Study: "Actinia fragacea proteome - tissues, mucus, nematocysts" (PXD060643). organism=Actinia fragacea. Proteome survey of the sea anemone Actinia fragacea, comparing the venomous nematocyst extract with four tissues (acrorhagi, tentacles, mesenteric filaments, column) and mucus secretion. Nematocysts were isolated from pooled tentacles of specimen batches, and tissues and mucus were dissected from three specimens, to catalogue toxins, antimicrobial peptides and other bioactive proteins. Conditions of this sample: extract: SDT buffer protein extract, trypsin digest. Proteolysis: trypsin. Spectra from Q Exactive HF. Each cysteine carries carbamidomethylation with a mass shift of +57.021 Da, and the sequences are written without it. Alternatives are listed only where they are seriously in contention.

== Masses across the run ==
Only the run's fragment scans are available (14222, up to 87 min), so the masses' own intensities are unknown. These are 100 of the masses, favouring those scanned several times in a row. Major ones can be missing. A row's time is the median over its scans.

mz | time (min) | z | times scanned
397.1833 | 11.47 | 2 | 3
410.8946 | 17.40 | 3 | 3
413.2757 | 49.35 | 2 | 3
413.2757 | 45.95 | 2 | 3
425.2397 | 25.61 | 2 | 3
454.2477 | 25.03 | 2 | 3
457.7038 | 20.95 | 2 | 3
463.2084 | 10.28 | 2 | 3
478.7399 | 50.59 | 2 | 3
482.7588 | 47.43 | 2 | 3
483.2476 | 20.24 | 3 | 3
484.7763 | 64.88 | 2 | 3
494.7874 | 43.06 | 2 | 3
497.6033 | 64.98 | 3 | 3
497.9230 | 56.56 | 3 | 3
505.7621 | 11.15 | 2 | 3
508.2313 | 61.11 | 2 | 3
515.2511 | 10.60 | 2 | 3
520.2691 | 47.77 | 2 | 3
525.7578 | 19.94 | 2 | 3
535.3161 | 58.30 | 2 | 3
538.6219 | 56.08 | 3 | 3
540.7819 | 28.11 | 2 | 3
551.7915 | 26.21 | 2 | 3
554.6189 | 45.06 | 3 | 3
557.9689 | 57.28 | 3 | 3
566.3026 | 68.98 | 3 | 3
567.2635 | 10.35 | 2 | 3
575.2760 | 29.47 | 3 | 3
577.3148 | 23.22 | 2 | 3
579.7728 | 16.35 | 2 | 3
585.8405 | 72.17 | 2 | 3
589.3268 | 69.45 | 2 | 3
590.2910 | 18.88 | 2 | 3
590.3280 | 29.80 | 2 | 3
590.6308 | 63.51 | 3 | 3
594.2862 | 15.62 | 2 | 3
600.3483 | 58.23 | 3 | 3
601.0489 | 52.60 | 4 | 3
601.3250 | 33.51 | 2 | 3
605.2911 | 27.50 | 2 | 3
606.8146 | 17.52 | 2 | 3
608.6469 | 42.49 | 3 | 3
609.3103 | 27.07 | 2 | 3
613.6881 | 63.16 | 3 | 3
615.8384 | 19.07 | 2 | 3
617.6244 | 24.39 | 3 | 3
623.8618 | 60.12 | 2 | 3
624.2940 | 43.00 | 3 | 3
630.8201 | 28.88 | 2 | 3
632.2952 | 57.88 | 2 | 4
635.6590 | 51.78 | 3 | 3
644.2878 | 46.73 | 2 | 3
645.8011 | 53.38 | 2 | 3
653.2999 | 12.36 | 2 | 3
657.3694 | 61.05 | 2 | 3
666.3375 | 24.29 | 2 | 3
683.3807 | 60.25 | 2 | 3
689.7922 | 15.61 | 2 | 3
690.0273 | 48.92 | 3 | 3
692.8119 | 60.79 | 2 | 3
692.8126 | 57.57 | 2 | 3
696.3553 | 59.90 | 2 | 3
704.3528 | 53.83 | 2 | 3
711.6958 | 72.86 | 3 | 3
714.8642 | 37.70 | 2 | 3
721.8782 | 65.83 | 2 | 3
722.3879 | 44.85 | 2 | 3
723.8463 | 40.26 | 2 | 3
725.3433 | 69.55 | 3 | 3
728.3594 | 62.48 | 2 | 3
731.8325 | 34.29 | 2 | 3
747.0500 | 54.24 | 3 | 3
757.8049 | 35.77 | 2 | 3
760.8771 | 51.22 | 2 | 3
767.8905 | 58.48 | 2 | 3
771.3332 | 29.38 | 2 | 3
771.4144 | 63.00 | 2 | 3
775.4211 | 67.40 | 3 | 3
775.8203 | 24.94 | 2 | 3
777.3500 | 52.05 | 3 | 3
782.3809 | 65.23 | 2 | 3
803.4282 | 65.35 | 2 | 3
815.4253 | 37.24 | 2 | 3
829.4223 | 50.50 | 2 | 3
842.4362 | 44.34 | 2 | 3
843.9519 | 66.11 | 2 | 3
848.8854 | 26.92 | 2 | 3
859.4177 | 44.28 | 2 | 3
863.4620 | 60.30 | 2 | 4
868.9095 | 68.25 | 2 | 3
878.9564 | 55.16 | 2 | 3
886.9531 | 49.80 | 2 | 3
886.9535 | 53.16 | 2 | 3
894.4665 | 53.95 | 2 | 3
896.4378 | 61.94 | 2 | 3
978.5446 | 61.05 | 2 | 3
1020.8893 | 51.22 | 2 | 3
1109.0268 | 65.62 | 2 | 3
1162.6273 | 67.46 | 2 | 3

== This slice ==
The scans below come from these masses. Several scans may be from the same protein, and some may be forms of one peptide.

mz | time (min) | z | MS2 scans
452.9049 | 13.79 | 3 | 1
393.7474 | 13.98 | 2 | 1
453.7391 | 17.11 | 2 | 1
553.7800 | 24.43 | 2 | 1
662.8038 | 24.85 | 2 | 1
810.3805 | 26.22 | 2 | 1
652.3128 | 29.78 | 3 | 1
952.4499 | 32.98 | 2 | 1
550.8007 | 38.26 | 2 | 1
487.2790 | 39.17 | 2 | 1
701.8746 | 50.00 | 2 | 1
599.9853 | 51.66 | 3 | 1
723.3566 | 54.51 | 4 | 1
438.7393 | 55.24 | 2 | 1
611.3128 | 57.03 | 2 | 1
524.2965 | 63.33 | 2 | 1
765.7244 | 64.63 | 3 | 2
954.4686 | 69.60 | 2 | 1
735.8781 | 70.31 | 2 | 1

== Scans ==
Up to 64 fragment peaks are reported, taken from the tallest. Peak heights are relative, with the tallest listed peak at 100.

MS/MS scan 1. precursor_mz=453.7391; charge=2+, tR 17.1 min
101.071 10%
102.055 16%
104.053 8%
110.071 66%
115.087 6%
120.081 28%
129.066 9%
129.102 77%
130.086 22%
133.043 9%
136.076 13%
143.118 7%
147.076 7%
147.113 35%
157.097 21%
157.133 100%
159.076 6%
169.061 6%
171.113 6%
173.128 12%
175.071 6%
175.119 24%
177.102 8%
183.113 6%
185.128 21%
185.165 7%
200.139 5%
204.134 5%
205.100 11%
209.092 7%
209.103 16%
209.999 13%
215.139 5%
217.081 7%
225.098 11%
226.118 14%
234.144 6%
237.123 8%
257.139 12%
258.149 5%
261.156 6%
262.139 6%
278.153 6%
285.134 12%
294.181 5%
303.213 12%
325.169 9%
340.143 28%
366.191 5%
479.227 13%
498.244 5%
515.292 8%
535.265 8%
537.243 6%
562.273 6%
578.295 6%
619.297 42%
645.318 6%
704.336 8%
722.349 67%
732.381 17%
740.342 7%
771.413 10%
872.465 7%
Leading candidate: AIGSVSNMK - 95%
What each peak is: y1 at 147.11 | y2 at 278.15 | y4 at 479.23 | y5 at 578.30 | y7 at 722.35 | b2 at 185.13 | y1-18 at 129.10 | y1-17 at 130.09 | y7-18 at 704.34 | a2 at 157.13 | imm M at 104.05

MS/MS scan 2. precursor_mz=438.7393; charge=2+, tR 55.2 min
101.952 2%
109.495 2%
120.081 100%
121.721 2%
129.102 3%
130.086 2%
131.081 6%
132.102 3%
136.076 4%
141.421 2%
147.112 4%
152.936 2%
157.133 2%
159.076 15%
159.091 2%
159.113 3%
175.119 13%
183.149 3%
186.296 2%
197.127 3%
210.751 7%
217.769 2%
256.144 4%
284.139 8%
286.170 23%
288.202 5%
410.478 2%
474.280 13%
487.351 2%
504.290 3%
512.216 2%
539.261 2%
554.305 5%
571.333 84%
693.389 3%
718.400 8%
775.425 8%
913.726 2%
Leading candidate: TGFPWLR - 99%
What each peak is: y1 at 175.12 | y2 at 288.20 | y3 at 474.28 | y4 at 571.33 | y4(2+) at 286.17 | y5 at 718.40 | y6 at 775.43 | b2 at 159.08 | y4-17 at 554.31 | a2 at 131.08 | internal-PW-28 at 256.14 | internal-PW at 284.14 | imm F at 120.08 | imm W at 159.09

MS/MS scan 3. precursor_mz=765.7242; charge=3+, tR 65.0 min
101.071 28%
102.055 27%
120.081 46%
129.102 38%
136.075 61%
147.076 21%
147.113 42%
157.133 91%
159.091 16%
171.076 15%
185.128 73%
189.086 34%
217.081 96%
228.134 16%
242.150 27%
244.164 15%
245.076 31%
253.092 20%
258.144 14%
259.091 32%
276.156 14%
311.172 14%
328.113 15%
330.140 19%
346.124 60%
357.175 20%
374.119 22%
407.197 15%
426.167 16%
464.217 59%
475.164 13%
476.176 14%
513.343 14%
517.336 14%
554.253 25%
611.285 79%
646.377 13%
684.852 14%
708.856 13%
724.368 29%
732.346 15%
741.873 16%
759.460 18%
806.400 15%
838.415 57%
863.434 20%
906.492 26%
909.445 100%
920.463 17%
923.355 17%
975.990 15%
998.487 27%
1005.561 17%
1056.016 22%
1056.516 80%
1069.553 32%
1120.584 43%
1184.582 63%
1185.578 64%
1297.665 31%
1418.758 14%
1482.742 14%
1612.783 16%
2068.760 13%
Leading candidate: IAGSQNLENAIDYM[+15.9949]LEELKK - 99%
What each peak is: y1 at 147.11 | y4 at 517.34 | y5 at 646.38 | y6 at 759.46 | y7 at 906.49 | y8 at 1069.55 | y9 at 1184.58 | y10 at 1297.67 | y11(2+) at 684.85 | y12 at 1482.74 | y12(2+) at 741.87 | y13(2+) at 806.40 | y18(2+) at 1056.02 | b2 at 185.13 | b3 at 242.15 | b10 at 998.49 | y1-18 at 129.10 | y8-64 at 1005.56 | y9-64 at 1120.58 | b4-18 at 311.17 | b6-17 at 554.25 | b9-18 at 909.45 | a2 at 157.13 | internal-SQN at 330.14 | internal-NLE at 357.18 | imm Q at 101.07 | imm E at 102.06 | imm Y at 136.08 | y9 13C at 1185.58

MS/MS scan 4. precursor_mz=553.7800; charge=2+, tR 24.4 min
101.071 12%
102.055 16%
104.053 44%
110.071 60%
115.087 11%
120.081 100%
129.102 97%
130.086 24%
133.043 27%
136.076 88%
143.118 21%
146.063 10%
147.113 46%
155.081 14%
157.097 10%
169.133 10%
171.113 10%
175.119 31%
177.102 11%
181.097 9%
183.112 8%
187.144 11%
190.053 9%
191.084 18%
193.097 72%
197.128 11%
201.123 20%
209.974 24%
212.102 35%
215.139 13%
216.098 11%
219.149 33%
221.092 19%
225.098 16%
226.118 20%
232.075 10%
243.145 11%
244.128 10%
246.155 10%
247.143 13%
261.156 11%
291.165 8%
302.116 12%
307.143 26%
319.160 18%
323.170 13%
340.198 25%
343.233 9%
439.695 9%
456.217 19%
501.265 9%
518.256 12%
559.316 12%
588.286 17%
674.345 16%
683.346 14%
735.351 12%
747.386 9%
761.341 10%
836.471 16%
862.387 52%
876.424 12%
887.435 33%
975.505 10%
Leading candidate: MSTLDQGLNK - 90%
What each peak is: y1 at 147.11 | y2 at 261.16 | y5 at 559.32 | y6 at 674.35 | y9 at 975.51 | y1-18 at 129.10 | y1-17 at 130.09 | y2-18 at 243.15 | y2-17 at 244.13 | b3-18 at 302.12 | a2 at 191.08 | imm Q at 101.07 | imm M at 104.05

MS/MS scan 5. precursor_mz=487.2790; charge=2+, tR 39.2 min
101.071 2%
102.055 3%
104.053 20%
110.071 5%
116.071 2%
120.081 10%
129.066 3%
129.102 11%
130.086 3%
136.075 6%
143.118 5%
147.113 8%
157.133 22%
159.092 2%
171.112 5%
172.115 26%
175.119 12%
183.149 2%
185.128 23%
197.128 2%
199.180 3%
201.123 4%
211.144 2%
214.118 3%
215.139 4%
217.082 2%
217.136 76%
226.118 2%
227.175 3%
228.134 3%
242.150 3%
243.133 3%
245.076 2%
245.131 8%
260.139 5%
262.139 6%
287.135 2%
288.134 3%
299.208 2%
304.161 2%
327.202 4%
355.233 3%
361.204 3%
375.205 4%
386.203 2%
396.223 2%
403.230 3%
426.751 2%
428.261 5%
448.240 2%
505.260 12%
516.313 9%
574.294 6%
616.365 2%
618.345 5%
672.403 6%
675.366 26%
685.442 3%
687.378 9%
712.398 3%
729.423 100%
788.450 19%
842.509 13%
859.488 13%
Leading candidate: MIGGVLVER - 99%
What each peak is: y1 at 175.12 | y2 at 304.16 | y3 at 403.23 | y4 at 516.31 | y6 at 672.40 | y7 at 729.42 | y8 at 842.51 | b2 at 245.13 | y2-17 at 287.14 | y3-17 at 386.20 | y7-17 at 712.40 | a2 at 217.14 | internal-IG-28 at 143.12 | internal-IG at 171.11 | internal-GGV at 214.12 | internal-IGG at 228.13 | internal-IGGV at 327.20 | imm E at 102.06 | imm M at 104.05

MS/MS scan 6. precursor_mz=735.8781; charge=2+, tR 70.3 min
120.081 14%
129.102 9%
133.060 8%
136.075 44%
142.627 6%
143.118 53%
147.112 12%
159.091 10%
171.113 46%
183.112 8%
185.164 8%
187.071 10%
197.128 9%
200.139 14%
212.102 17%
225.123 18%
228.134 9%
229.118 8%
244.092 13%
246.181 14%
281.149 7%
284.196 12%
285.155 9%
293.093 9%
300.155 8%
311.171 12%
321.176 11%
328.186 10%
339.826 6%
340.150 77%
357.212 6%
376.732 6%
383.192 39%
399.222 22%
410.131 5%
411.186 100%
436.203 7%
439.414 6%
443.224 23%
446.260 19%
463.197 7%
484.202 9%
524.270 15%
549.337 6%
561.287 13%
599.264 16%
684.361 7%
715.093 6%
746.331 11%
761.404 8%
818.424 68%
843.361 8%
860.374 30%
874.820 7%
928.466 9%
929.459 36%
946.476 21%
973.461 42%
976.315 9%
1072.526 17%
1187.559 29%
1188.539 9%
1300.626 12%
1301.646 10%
Leading candidate: AVLDVLNFYDSSK - 99%
What each peak is: y1 at 147.11 | y3 at 321.18 | y4 at 436.20 | y5 at 599.26 | y6 at 746.33 | y7 at 860.37 | y8 at 973.46 | y9 at 1072.53 | y10 at 1187.56 | y11 at 1300.63 | b2 at 171.11 | b3 at 284.20 | b4 at 399.22 | y1-18 at 129.10 | a2 at 143.12 | internal-VLD at 328.19 | imm F at 120.08 | imm Y at 136.08

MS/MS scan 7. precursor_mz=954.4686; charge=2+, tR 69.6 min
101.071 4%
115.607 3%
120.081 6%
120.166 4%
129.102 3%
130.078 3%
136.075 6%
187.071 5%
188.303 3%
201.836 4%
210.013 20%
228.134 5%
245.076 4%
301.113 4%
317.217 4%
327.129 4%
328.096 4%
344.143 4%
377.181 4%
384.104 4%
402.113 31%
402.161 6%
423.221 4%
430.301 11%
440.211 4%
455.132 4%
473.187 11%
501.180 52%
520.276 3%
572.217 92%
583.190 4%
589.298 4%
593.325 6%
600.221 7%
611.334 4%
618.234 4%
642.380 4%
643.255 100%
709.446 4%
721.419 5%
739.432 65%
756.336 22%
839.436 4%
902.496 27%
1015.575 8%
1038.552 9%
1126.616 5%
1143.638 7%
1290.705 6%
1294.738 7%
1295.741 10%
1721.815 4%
Leading candidate: DTGENTFQIYPPDIGIK - 99%
What each peak is: y3 at 317.22 | y4 at 430.30 | y6 at 642.38 | y7 at 739.43 | y8 at 902.50 | y9 at 1015.58 | y10 at 1143.64 | y11 at 1290.71 | b6 at 618.23 | y1-18 at 129.10 | y7-18 at 721.42 | y10-17 at 1126.62 | b6-18 at 600.22 | internal-GEN at 301.11 | internal-TFQ at 377.18 | internal-TGEN at 402.16 | internal-PPDI at 423.22 | internal-PPDIGI at 593.33 | imm Q at 101.07 | imm F at 120.08 | imm Y at 136.08

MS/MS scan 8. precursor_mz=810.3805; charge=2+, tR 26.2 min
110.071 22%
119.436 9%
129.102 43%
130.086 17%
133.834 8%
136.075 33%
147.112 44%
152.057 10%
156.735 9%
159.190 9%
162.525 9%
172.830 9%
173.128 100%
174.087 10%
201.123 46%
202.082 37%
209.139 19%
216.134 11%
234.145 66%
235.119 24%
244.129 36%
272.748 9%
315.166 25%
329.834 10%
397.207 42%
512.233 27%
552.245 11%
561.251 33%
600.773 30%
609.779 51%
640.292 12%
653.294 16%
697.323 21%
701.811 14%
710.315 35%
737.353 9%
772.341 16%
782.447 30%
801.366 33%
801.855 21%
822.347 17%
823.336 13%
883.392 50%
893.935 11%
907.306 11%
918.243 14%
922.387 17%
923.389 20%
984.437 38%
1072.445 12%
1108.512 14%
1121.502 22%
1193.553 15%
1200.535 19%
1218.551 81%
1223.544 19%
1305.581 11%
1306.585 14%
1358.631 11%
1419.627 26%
Leading candidate: SINSPHTGWQDYSK - 90%
What each peak is: y1 at 147.11 | y2 at 234.15 | y3 at 397.21 | y4 at 512.23 | y5 at 640.29 | y7 at 883.39 | y8 at 984.44 | y9 at 1121.50 | y9(2+) at 561.25 | y10 at 1218.55 | y10(2+) at 609.78 | y11 at 1305.58 | y11(2+) at 653.29 | y12 at 1419.63 | y12(2+) at 710.32 | b2 at 201.12 | b3 at 315.17 | b7 at 737.35 | b10 at 1108.51 | b11 at 1223.54 | y1-18 at 129.10 | y1-17 at 130.09 | y2-18 at 216.13 | y9-18(2+) at 552.25 | y10-18 at 1200.54 | y10-18(2+) at 600.77 | a2 at 173.13 | precursor-18(2+) at 801.37 | precursor-17(2+) at 801.86 | internal-NS-28 at 174.09 | internal-NS at 202.08 | internal-PH at 235.12 | imm H at 110.07 | imm Y at 136.08 | y11 13C at 1306.59

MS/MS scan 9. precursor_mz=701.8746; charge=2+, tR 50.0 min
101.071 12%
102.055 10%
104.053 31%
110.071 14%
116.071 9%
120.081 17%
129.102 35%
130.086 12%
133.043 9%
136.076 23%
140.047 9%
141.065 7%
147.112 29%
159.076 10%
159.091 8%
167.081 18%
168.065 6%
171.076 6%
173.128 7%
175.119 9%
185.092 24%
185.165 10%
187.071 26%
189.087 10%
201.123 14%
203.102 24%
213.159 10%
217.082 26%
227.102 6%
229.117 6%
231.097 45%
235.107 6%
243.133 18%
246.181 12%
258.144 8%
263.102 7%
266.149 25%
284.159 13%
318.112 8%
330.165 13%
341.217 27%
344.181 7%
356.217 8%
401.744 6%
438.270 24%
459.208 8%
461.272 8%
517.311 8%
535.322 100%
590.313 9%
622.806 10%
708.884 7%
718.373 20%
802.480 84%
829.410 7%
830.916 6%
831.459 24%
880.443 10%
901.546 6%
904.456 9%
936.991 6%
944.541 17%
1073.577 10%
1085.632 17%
Leading candidate: TDLELLQESVQK - 99%
What each peak is: y1 at 147.11 | y4 at 461.27 | y5 at 590.31 | y6 at 718.37 | y7 at 831.46 | y8 at 944.54 | y9 at 1073.58 | b2 at 217.08 | b3 at 330.17 | b4 at 459.21 | y1-18 at 129.10 | y1-17 at 130.09 | y2-17 at 258.14 | a2 at 189.09 | imm Q at 101.07 | imm E at 102.06

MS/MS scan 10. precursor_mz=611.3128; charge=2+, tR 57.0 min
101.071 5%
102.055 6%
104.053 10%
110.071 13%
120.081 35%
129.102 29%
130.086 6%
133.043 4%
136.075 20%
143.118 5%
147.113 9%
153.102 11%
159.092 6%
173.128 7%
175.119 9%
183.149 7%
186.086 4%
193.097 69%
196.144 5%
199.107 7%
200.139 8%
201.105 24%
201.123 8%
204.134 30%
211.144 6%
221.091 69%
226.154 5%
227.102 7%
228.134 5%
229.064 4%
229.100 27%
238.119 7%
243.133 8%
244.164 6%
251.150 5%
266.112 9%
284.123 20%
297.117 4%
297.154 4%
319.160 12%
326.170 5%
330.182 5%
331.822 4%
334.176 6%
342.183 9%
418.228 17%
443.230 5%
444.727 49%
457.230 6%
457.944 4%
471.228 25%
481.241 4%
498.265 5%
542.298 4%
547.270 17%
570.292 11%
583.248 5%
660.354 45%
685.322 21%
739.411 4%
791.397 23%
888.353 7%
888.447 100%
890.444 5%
Leading candidate: GYLPMLEVDGK - 99%
What each peak is: y1 at 147.11 | y2 at 204.13 | y3 at 319.16 | y4 at 418.23 | y5 at 547.27 | y6 at 660.35 | y7 at 791.40 | y8 at 888.45 | y8(2+) at 444.73 | b2 at 221.09 | b3 at 334.18 | y1-18 at 129.10 | y1-17 at 130.09 | a2 at 193.10 | internal-LP-28 at 183.15 | internal-PM-28 at 201.11 | internal-LP at 211.14 | internal-PM at 229.10 | internal-LE at 243.13 | internal-LPM at 342.18 | internal-LEVD at 457.23 | internal-PMLE at 471.23 | internal-PMLEV at 570.29 | internal-PMLEVD at 685.32 | imm E at 102.06 | imm M at 104.05 | imm Y at 136.08

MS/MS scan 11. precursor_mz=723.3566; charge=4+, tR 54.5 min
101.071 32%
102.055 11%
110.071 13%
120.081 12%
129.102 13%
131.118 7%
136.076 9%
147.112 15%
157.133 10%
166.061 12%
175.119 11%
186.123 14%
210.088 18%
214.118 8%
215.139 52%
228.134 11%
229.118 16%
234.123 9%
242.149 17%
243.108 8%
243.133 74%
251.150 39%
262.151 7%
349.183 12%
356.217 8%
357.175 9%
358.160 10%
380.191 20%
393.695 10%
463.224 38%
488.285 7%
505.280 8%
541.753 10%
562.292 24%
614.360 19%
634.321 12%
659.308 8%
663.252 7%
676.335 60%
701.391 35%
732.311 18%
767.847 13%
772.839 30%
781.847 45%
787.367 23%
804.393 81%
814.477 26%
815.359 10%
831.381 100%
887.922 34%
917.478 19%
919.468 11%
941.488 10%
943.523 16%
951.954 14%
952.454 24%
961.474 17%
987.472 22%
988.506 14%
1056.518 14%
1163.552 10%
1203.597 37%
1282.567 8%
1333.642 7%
Leading candidate: IHELEMDQNEHSVVIQALQNVNSSR - 99%
What each peak is: y1 at 175.12 | y2 at 262.15 | y3 at 349.18 | y4 at 463.22 | y5 at 562.29 | y6 at 676.34 | y7 at 804.39 | y8 at 917.48 | y9 at 988.51 | b2 at 251.15 | b3 at 380.19 | b12(2+) at 732.31 | b13(2+) at 781.85 | b14(2+) at 831.38 | b15(2+) at 887.92 | b16(2+) at 951.95 | b17(2+) at 987.47 | y6-17 at 659.31 | y7-17 at 787.37 | y7-18(2+) at 393.70 | b13-18(2+) at 772.84 | internal-NV-28 at 186.12 | internal-NV at 214.12 | internal-EL-28 at 215.14 | internal-IQ at 242.15 | internal-QN at 243.11 | internal-EL at 243.13 | imm Q at 101.07 | imm E at 102.06 | imm H at 110.07 | b16(2+) 13C at 952.45

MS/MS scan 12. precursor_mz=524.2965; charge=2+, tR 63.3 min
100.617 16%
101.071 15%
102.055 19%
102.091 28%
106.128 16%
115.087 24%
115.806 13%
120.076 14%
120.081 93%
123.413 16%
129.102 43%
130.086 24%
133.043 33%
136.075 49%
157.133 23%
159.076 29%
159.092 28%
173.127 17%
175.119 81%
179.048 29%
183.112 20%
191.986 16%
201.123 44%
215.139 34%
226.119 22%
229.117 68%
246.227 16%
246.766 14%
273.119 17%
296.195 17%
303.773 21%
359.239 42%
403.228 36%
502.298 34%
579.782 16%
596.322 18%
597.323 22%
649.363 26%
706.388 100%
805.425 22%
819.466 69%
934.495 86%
Leading candidate: IDLGFVIDR - 99%
What each peak is: y1 at 175.12 | y3 at 403.23 | y4 at 502.30 | y5 at 649.36 | y6 at 706.39 | y7 at 819.47 | y8 at 934.50 | b2 at 229.12 | y2-17 at 273.12 | a2 at 201.12 | imm F at 120.08

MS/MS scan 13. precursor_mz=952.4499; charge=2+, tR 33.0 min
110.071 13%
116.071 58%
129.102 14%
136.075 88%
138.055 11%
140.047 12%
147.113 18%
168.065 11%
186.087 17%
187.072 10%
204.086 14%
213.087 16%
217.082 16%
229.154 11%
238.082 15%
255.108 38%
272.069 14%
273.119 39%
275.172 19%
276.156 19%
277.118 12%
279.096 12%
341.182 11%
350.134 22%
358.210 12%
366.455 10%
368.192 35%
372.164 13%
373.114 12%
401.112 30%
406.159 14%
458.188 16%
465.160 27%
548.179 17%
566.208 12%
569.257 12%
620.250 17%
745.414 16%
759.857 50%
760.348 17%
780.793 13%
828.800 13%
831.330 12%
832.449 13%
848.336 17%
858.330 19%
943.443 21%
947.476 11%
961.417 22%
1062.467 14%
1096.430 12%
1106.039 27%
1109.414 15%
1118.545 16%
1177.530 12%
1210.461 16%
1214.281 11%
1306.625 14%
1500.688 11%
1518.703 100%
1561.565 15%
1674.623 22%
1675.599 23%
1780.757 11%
Leading candidate: QGSIPDSTGNDSSGNVLGAK - 99%
What each peak is: y1 at 147.11 | y3 at 275.17 | y8 at 745.41 | y9 at 832.45 | y10 at 947.48 | y12 at 1118.55 | y14 at 1306.63 | y16 at 1518.70 | y16(2+) at 759.86 | b2 at 186.09 | b3 at 273.12 | y1-18 at 129.10 | y16-18 at 1500.69 | b3-18 at 255.11 | b4-18 at 368.19 | precursor-18(2+) at 943.44 | internal-PDSTG at 458.19

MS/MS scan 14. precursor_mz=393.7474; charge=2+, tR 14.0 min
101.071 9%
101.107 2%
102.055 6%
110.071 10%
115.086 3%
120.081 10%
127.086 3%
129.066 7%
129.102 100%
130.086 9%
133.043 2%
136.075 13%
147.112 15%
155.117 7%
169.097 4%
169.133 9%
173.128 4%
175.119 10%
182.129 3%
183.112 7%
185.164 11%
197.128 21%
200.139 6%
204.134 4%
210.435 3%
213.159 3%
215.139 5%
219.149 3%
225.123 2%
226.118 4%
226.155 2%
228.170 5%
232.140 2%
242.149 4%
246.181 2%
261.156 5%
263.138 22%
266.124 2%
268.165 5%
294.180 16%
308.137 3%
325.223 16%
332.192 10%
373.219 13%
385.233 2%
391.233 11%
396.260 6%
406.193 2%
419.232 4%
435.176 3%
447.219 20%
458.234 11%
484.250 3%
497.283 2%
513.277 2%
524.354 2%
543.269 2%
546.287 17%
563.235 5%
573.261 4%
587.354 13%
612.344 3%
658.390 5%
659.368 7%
Leading candidate: none found

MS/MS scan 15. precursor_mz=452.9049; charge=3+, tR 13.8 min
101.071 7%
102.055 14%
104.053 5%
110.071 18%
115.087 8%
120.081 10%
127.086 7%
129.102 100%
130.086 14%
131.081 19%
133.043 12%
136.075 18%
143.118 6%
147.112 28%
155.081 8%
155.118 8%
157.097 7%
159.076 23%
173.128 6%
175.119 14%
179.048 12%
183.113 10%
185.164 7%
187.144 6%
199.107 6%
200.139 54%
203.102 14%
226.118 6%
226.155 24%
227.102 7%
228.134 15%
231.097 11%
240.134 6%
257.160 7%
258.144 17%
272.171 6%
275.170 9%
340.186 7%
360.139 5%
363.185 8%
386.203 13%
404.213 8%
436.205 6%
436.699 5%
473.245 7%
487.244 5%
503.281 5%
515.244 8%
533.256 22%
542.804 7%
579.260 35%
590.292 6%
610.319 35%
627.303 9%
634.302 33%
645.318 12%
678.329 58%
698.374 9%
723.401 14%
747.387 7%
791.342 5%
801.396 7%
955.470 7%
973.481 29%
Leading candidate: TGPKPELTEEQK - 99%
What each peak is: y1 at 147.11 | y2 at 275.17 | y3 at 404.21 | y4 at 533.26 | y5 at 634.30 | y6 at 747.39 | y8 at 973.48 | y8(2+) at 487.24 | b2 at 159.08 | b6 at 610.32 | b7 at 723.40 | y1-18 at 129.10 | y1-17 at 130.09 | y2-18 at 257.16 | y2-17 at 258.14 | y3-18 at 386.20 | y4-18 at 515.24 | y8-18 at 955.47 | a2 at 131.08 | a3 at 228.13 | internal-PEL at 340.19 | internal-TEE at 360.14 | imm Q at 101.07 | imm E at 102.06

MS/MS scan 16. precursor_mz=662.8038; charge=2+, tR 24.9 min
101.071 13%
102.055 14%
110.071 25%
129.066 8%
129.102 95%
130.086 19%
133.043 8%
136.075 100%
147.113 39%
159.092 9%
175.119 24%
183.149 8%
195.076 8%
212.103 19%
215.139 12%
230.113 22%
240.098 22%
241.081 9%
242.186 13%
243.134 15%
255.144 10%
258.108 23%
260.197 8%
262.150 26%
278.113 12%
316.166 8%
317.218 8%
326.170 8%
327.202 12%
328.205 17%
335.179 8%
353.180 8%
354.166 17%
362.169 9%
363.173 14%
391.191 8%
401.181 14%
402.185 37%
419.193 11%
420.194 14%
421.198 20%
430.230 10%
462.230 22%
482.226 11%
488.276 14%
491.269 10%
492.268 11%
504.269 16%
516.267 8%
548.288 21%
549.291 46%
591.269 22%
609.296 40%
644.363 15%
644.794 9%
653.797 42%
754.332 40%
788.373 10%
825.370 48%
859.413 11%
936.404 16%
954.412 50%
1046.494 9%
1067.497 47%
Leading candidate: QEIEAYEAESR - 99%
What each peak is: y1 at 175.12 | y2 at 262.15 | y3 at 391.19 | y4 at 462.23 | y5 at 591.27 | y6 at 754.33 | y7 at 825.37 | y8 at 954.41 | y9 at 1067.50 | b2 at 258.11 | y8-18 at 936.40 | b2-18 at 240.10 | b2-17 at 241.08 | b3-18 at 353.18 | b3-17 at 354.17 | b4-18 at 482.23 | a1 at 101.07 | a2 at 230.11 | precursor-18(2+) at 653.80 | internal-EI-28 at 215.14 | internal-EI at 243.13 | imm E at 102.06 | imm Y at 136.08

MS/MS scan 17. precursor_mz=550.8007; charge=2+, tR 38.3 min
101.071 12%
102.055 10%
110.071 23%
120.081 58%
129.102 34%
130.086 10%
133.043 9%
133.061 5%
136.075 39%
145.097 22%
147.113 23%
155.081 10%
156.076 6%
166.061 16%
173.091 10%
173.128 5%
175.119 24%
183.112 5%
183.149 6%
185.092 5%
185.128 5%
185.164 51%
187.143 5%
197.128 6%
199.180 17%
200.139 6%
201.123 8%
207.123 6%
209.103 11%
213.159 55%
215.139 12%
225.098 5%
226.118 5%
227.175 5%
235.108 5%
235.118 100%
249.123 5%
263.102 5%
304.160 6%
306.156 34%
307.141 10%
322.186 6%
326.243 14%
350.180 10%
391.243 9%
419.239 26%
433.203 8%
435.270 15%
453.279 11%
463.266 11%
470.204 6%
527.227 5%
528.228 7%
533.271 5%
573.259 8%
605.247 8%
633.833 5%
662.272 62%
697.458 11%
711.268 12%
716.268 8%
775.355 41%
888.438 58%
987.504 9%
Leading candidate: IVLLGGDEER - 99%
What each peak is: y1 at 175.12 | y2 at 304.16 | y3 at 433.20 | y5 at 605.25 | y6 at 662.27 | y7 at 775.36 | y8 at 888.44 | y9 at 987.50 | b2 at 213.16 | b3 at 326.24 | a2 at 185.16 | imm E at 102.06

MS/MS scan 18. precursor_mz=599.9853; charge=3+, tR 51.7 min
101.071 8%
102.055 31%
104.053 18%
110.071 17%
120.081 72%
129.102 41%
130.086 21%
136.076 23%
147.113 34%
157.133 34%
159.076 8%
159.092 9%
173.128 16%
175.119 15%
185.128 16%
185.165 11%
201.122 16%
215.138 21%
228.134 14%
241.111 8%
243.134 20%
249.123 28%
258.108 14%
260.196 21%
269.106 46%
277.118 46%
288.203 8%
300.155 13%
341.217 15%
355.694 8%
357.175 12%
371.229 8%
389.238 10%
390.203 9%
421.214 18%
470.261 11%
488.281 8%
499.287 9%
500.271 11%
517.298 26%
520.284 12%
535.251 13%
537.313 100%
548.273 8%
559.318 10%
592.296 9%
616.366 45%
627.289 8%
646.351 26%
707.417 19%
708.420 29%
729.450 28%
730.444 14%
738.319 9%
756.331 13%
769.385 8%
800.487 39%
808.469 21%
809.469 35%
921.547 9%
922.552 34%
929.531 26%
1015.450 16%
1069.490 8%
Leading candidate: MHTKEELEALVQEIK - 99%
What each peak is: y1 at 147.11 | y2 at 260.20 | y3 at 389.24 | y4 at 517.30 | y5 at 616.37 | y6 at 729.45 | y7 at 800.49 | y8 at 929.53 | b2 at 269.11 | b5 at 627.29 | b6 at 756.33 | b9 at 1069.49 | b9(2+) at 535.25 | y1-18 at 129.10 | y1-17 at 130.09 | y3-18 at 371.23 | y4-18 at 499.29 | y4-17 at 500.27 | b6-18 at 738.32 | a2 at 241.11 | internal-LVQ at 341.22 | internal-VQE at 357.18 | internal-LVQE at 470.26 | imm Q at 101.07 | imm E at 102.06 | imm M at 104.05 | imm H at 110.07

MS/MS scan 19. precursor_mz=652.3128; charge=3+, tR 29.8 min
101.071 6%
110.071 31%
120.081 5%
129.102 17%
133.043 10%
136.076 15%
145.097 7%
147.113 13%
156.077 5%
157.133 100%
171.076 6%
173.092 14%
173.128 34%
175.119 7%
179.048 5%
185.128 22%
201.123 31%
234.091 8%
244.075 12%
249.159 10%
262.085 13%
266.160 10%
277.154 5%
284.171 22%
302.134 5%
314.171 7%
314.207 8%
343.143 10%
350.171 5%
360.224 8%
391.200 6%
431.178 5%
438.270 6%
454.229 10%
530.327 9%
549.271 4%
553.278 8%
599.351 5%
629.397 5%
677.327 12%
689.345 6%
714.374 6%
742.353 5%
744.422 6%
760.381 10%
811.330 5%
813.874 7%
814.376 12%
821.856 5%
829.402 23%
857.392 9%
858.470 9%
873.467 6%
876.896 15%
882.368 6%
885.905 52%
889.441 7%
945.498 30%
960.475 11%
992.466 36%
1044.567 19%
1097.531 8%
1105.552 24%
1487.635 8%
Leading candidate: AIGSGSEGAQHALEEAYHK - 99%
What each peak is: y1 at 147.11 | y2 at 284.17 | y7 at 889.44 | y8 at 960.48 | y9 at 1097.53 | y9(2+) at 549.27 | y12(2+) at 677.33 | y15(2+) at 813.87 | y16(2+) at 857.39 | y17(2+) at 885.91 | b2 at 185.13 | y1-18 at 129.10 | y2-18 at 266.16 | y17-18(2+) at 876.90 | a2 at 157.13 | internal-ALE at 314.17 | imm Q at 101.07 | imm H at 110.07 | imm Y at 136.08 | y15(2+) 13C at 814.38

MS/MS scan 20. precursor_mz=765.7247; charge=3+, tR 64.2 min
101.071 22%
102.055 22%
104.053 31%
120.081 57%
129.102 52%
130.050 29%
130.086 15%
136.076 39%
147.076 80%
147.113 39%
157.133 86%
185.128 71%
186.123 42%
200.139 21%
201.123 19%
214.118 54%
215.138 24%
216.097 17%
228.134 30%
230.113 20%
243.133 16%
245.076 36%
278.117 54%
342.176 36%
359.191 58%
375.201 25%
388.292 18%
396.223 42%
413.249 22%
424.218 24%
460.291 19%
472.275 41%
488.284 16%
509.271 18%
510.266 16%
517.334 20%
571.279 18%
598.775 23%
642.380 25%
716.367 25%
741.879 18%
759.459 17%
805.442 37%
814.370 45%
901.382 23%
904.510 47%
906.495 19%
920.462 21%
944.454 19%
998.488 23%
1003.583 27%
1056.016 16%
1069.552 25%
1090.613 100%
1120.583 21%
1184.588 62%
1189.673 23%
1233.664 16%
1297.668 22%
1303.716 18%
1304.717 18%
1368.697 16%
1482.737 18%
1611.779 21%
Same precursor as scan 3. Recurring here: that scan's y6, y7, y8, y9, y10, y12, y12(2+) and y18(2+).
Leading candidate: IAGSQNLENAIDYM[+15.9949]LEELKK - 99%
What each peak is: y1 at 147.11 | y3 at 388.29 | y4 at 517.33 | y6 at 759.46 | y7 at 906.50 | y8 at 1069.55 | y9 at 1184.59 | y10 at 1297.67 | y11 at 1368.70 | y12 at 1482.74 | y12(2+) at 741.88 | y13 at 1611.78 | y18(2+) at 1056.02 | b2 at 185.13 | b6 at 571.28 | b10 at 998.49 | y1-18 at 129.10 | y1-17 at 130.09 | y9-64 at 1120.58 | y10-64 at 1233.66 | a2 at 157.13 | internal-AGS at 216.10 | imm Q at 101.07 | imm E at 102.06 | imm M at 104.05 | imm Y at 136.08

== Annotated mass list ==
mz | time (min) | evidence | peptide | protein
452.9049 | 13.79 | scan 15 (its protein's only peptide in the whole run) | TGPKPELTEEQK | Caltractin (A0A6P8HEV8) (rests on one peptide)
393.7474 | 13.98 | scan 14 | unlabelled | -
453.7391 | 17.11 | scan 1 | AIGSVSNMK | Endothelin-converting enzyme homolog (A0A6P8HLW9)
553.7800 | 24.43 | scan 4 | MSTLDQGLNK | Endothelin-converting enzyme homolog (A0A6P8IC11)
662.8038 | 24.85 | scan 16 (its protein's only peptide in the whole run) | QEIEAYEAESR | Muscle M-line assembly protein unc-89-like (A0A6P8IYK7) (rests on one peptide)
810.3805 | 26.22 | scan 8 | SINSPHTGWQDYSK | Carboxypeptidase Q (A0A6P8H8F7)
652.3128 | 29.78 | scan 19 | AIGSGSEGAQHALEEAYHK | Proteasome subunit alpha type (A0A6P8IZM9)
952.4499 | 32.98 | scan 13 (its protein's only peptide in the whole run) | QGSIPDSTGNDSSGNVLGAK | Uncharacterized protein LOC116302374 (A0A6P8IKM9) (rests on one peptide)
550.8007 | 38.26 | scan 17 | IVLLGGDEER | Endothelin-converting enzyme homolog (A0A6P8HLW9)
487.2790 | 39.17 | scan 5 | MIGGVLVER | Prefoldin subunit 2-like (A0A6P8HEP8)
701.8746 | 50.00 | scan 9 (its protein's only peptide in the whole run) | TDLELLQESVQK | Uncharacterized protein LOC116287027 (A0A6P8H1H7) (rests on one peptide)
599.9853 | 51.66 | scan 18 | MHTKEELEALVQEIK | Proteasome subunit alpha type (A0A6P8IZM9)
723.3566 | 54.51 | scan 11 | IHELEMDQNEHSVVIQALQNVNSSR | Prefoldin subunit 2-like (A0A6P8HEP8)
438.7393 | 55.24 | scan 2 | TGFPWLR | Endothelin-converting enzyme homolog (A0A6P8HLW9)
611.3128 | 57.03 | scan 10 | GYLPMLEVDGK | Uncharacterized protein LOC116290139 (A0A6P8H980)
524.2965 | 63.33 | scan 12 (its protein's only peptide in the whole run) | IDLGFVIDR | Cochlin-like isoform X1 (A0A6P8H2C5) (rests on one peptide)
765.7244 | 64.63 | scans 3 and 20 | IAGSQNLENAIDYM[+15.9949]LEELKK | Carboxypeptidase Q (A0A6P8H8F7)
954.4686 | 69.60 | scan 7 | DTGENTFQIYPPDIGIK | Endothelin-converting enzyme homolog (A0A6P8HLW9)
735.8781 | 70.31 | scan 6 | AVLDVLNFYDSSK | non-specific serine/threonine protein kinase (A0A6P8HDN0)

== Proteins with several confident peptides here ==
- Scans 1, 2, 7 and 17: 4 peptides of Endothelin-converting enzyme homolog (LOC116293442, A0A6P8HLW9, Actinia tenebrosa). These scans cover residues 237-253, 275-284, 326-332 and 733-741 of its 764 residues.
- Scans 3, 8 and 20: 2 peptides of Carboxypeptidase Q (LOC116289924, A0A6P8H8F7, Actinia tenebrosa). These scans cover residues 83-102 and 216-229 of its 476 residues.
- Scans 5 and 11: 2 peptides of Prefoldin subunit 2-like (LOC116291825, A0A6P8HEP8, Actinia tenebrosa). These scans cover residues 39-63 and 68-76 of its 151 residues.
- Scans 18 and 19: 2 peptides of Proteasome subunit alpha type (LOC116305451, A0A6P8IZM9, Actinia tenebrosa). These scans cover residues 169-187 and 228-242 of its 242 residues.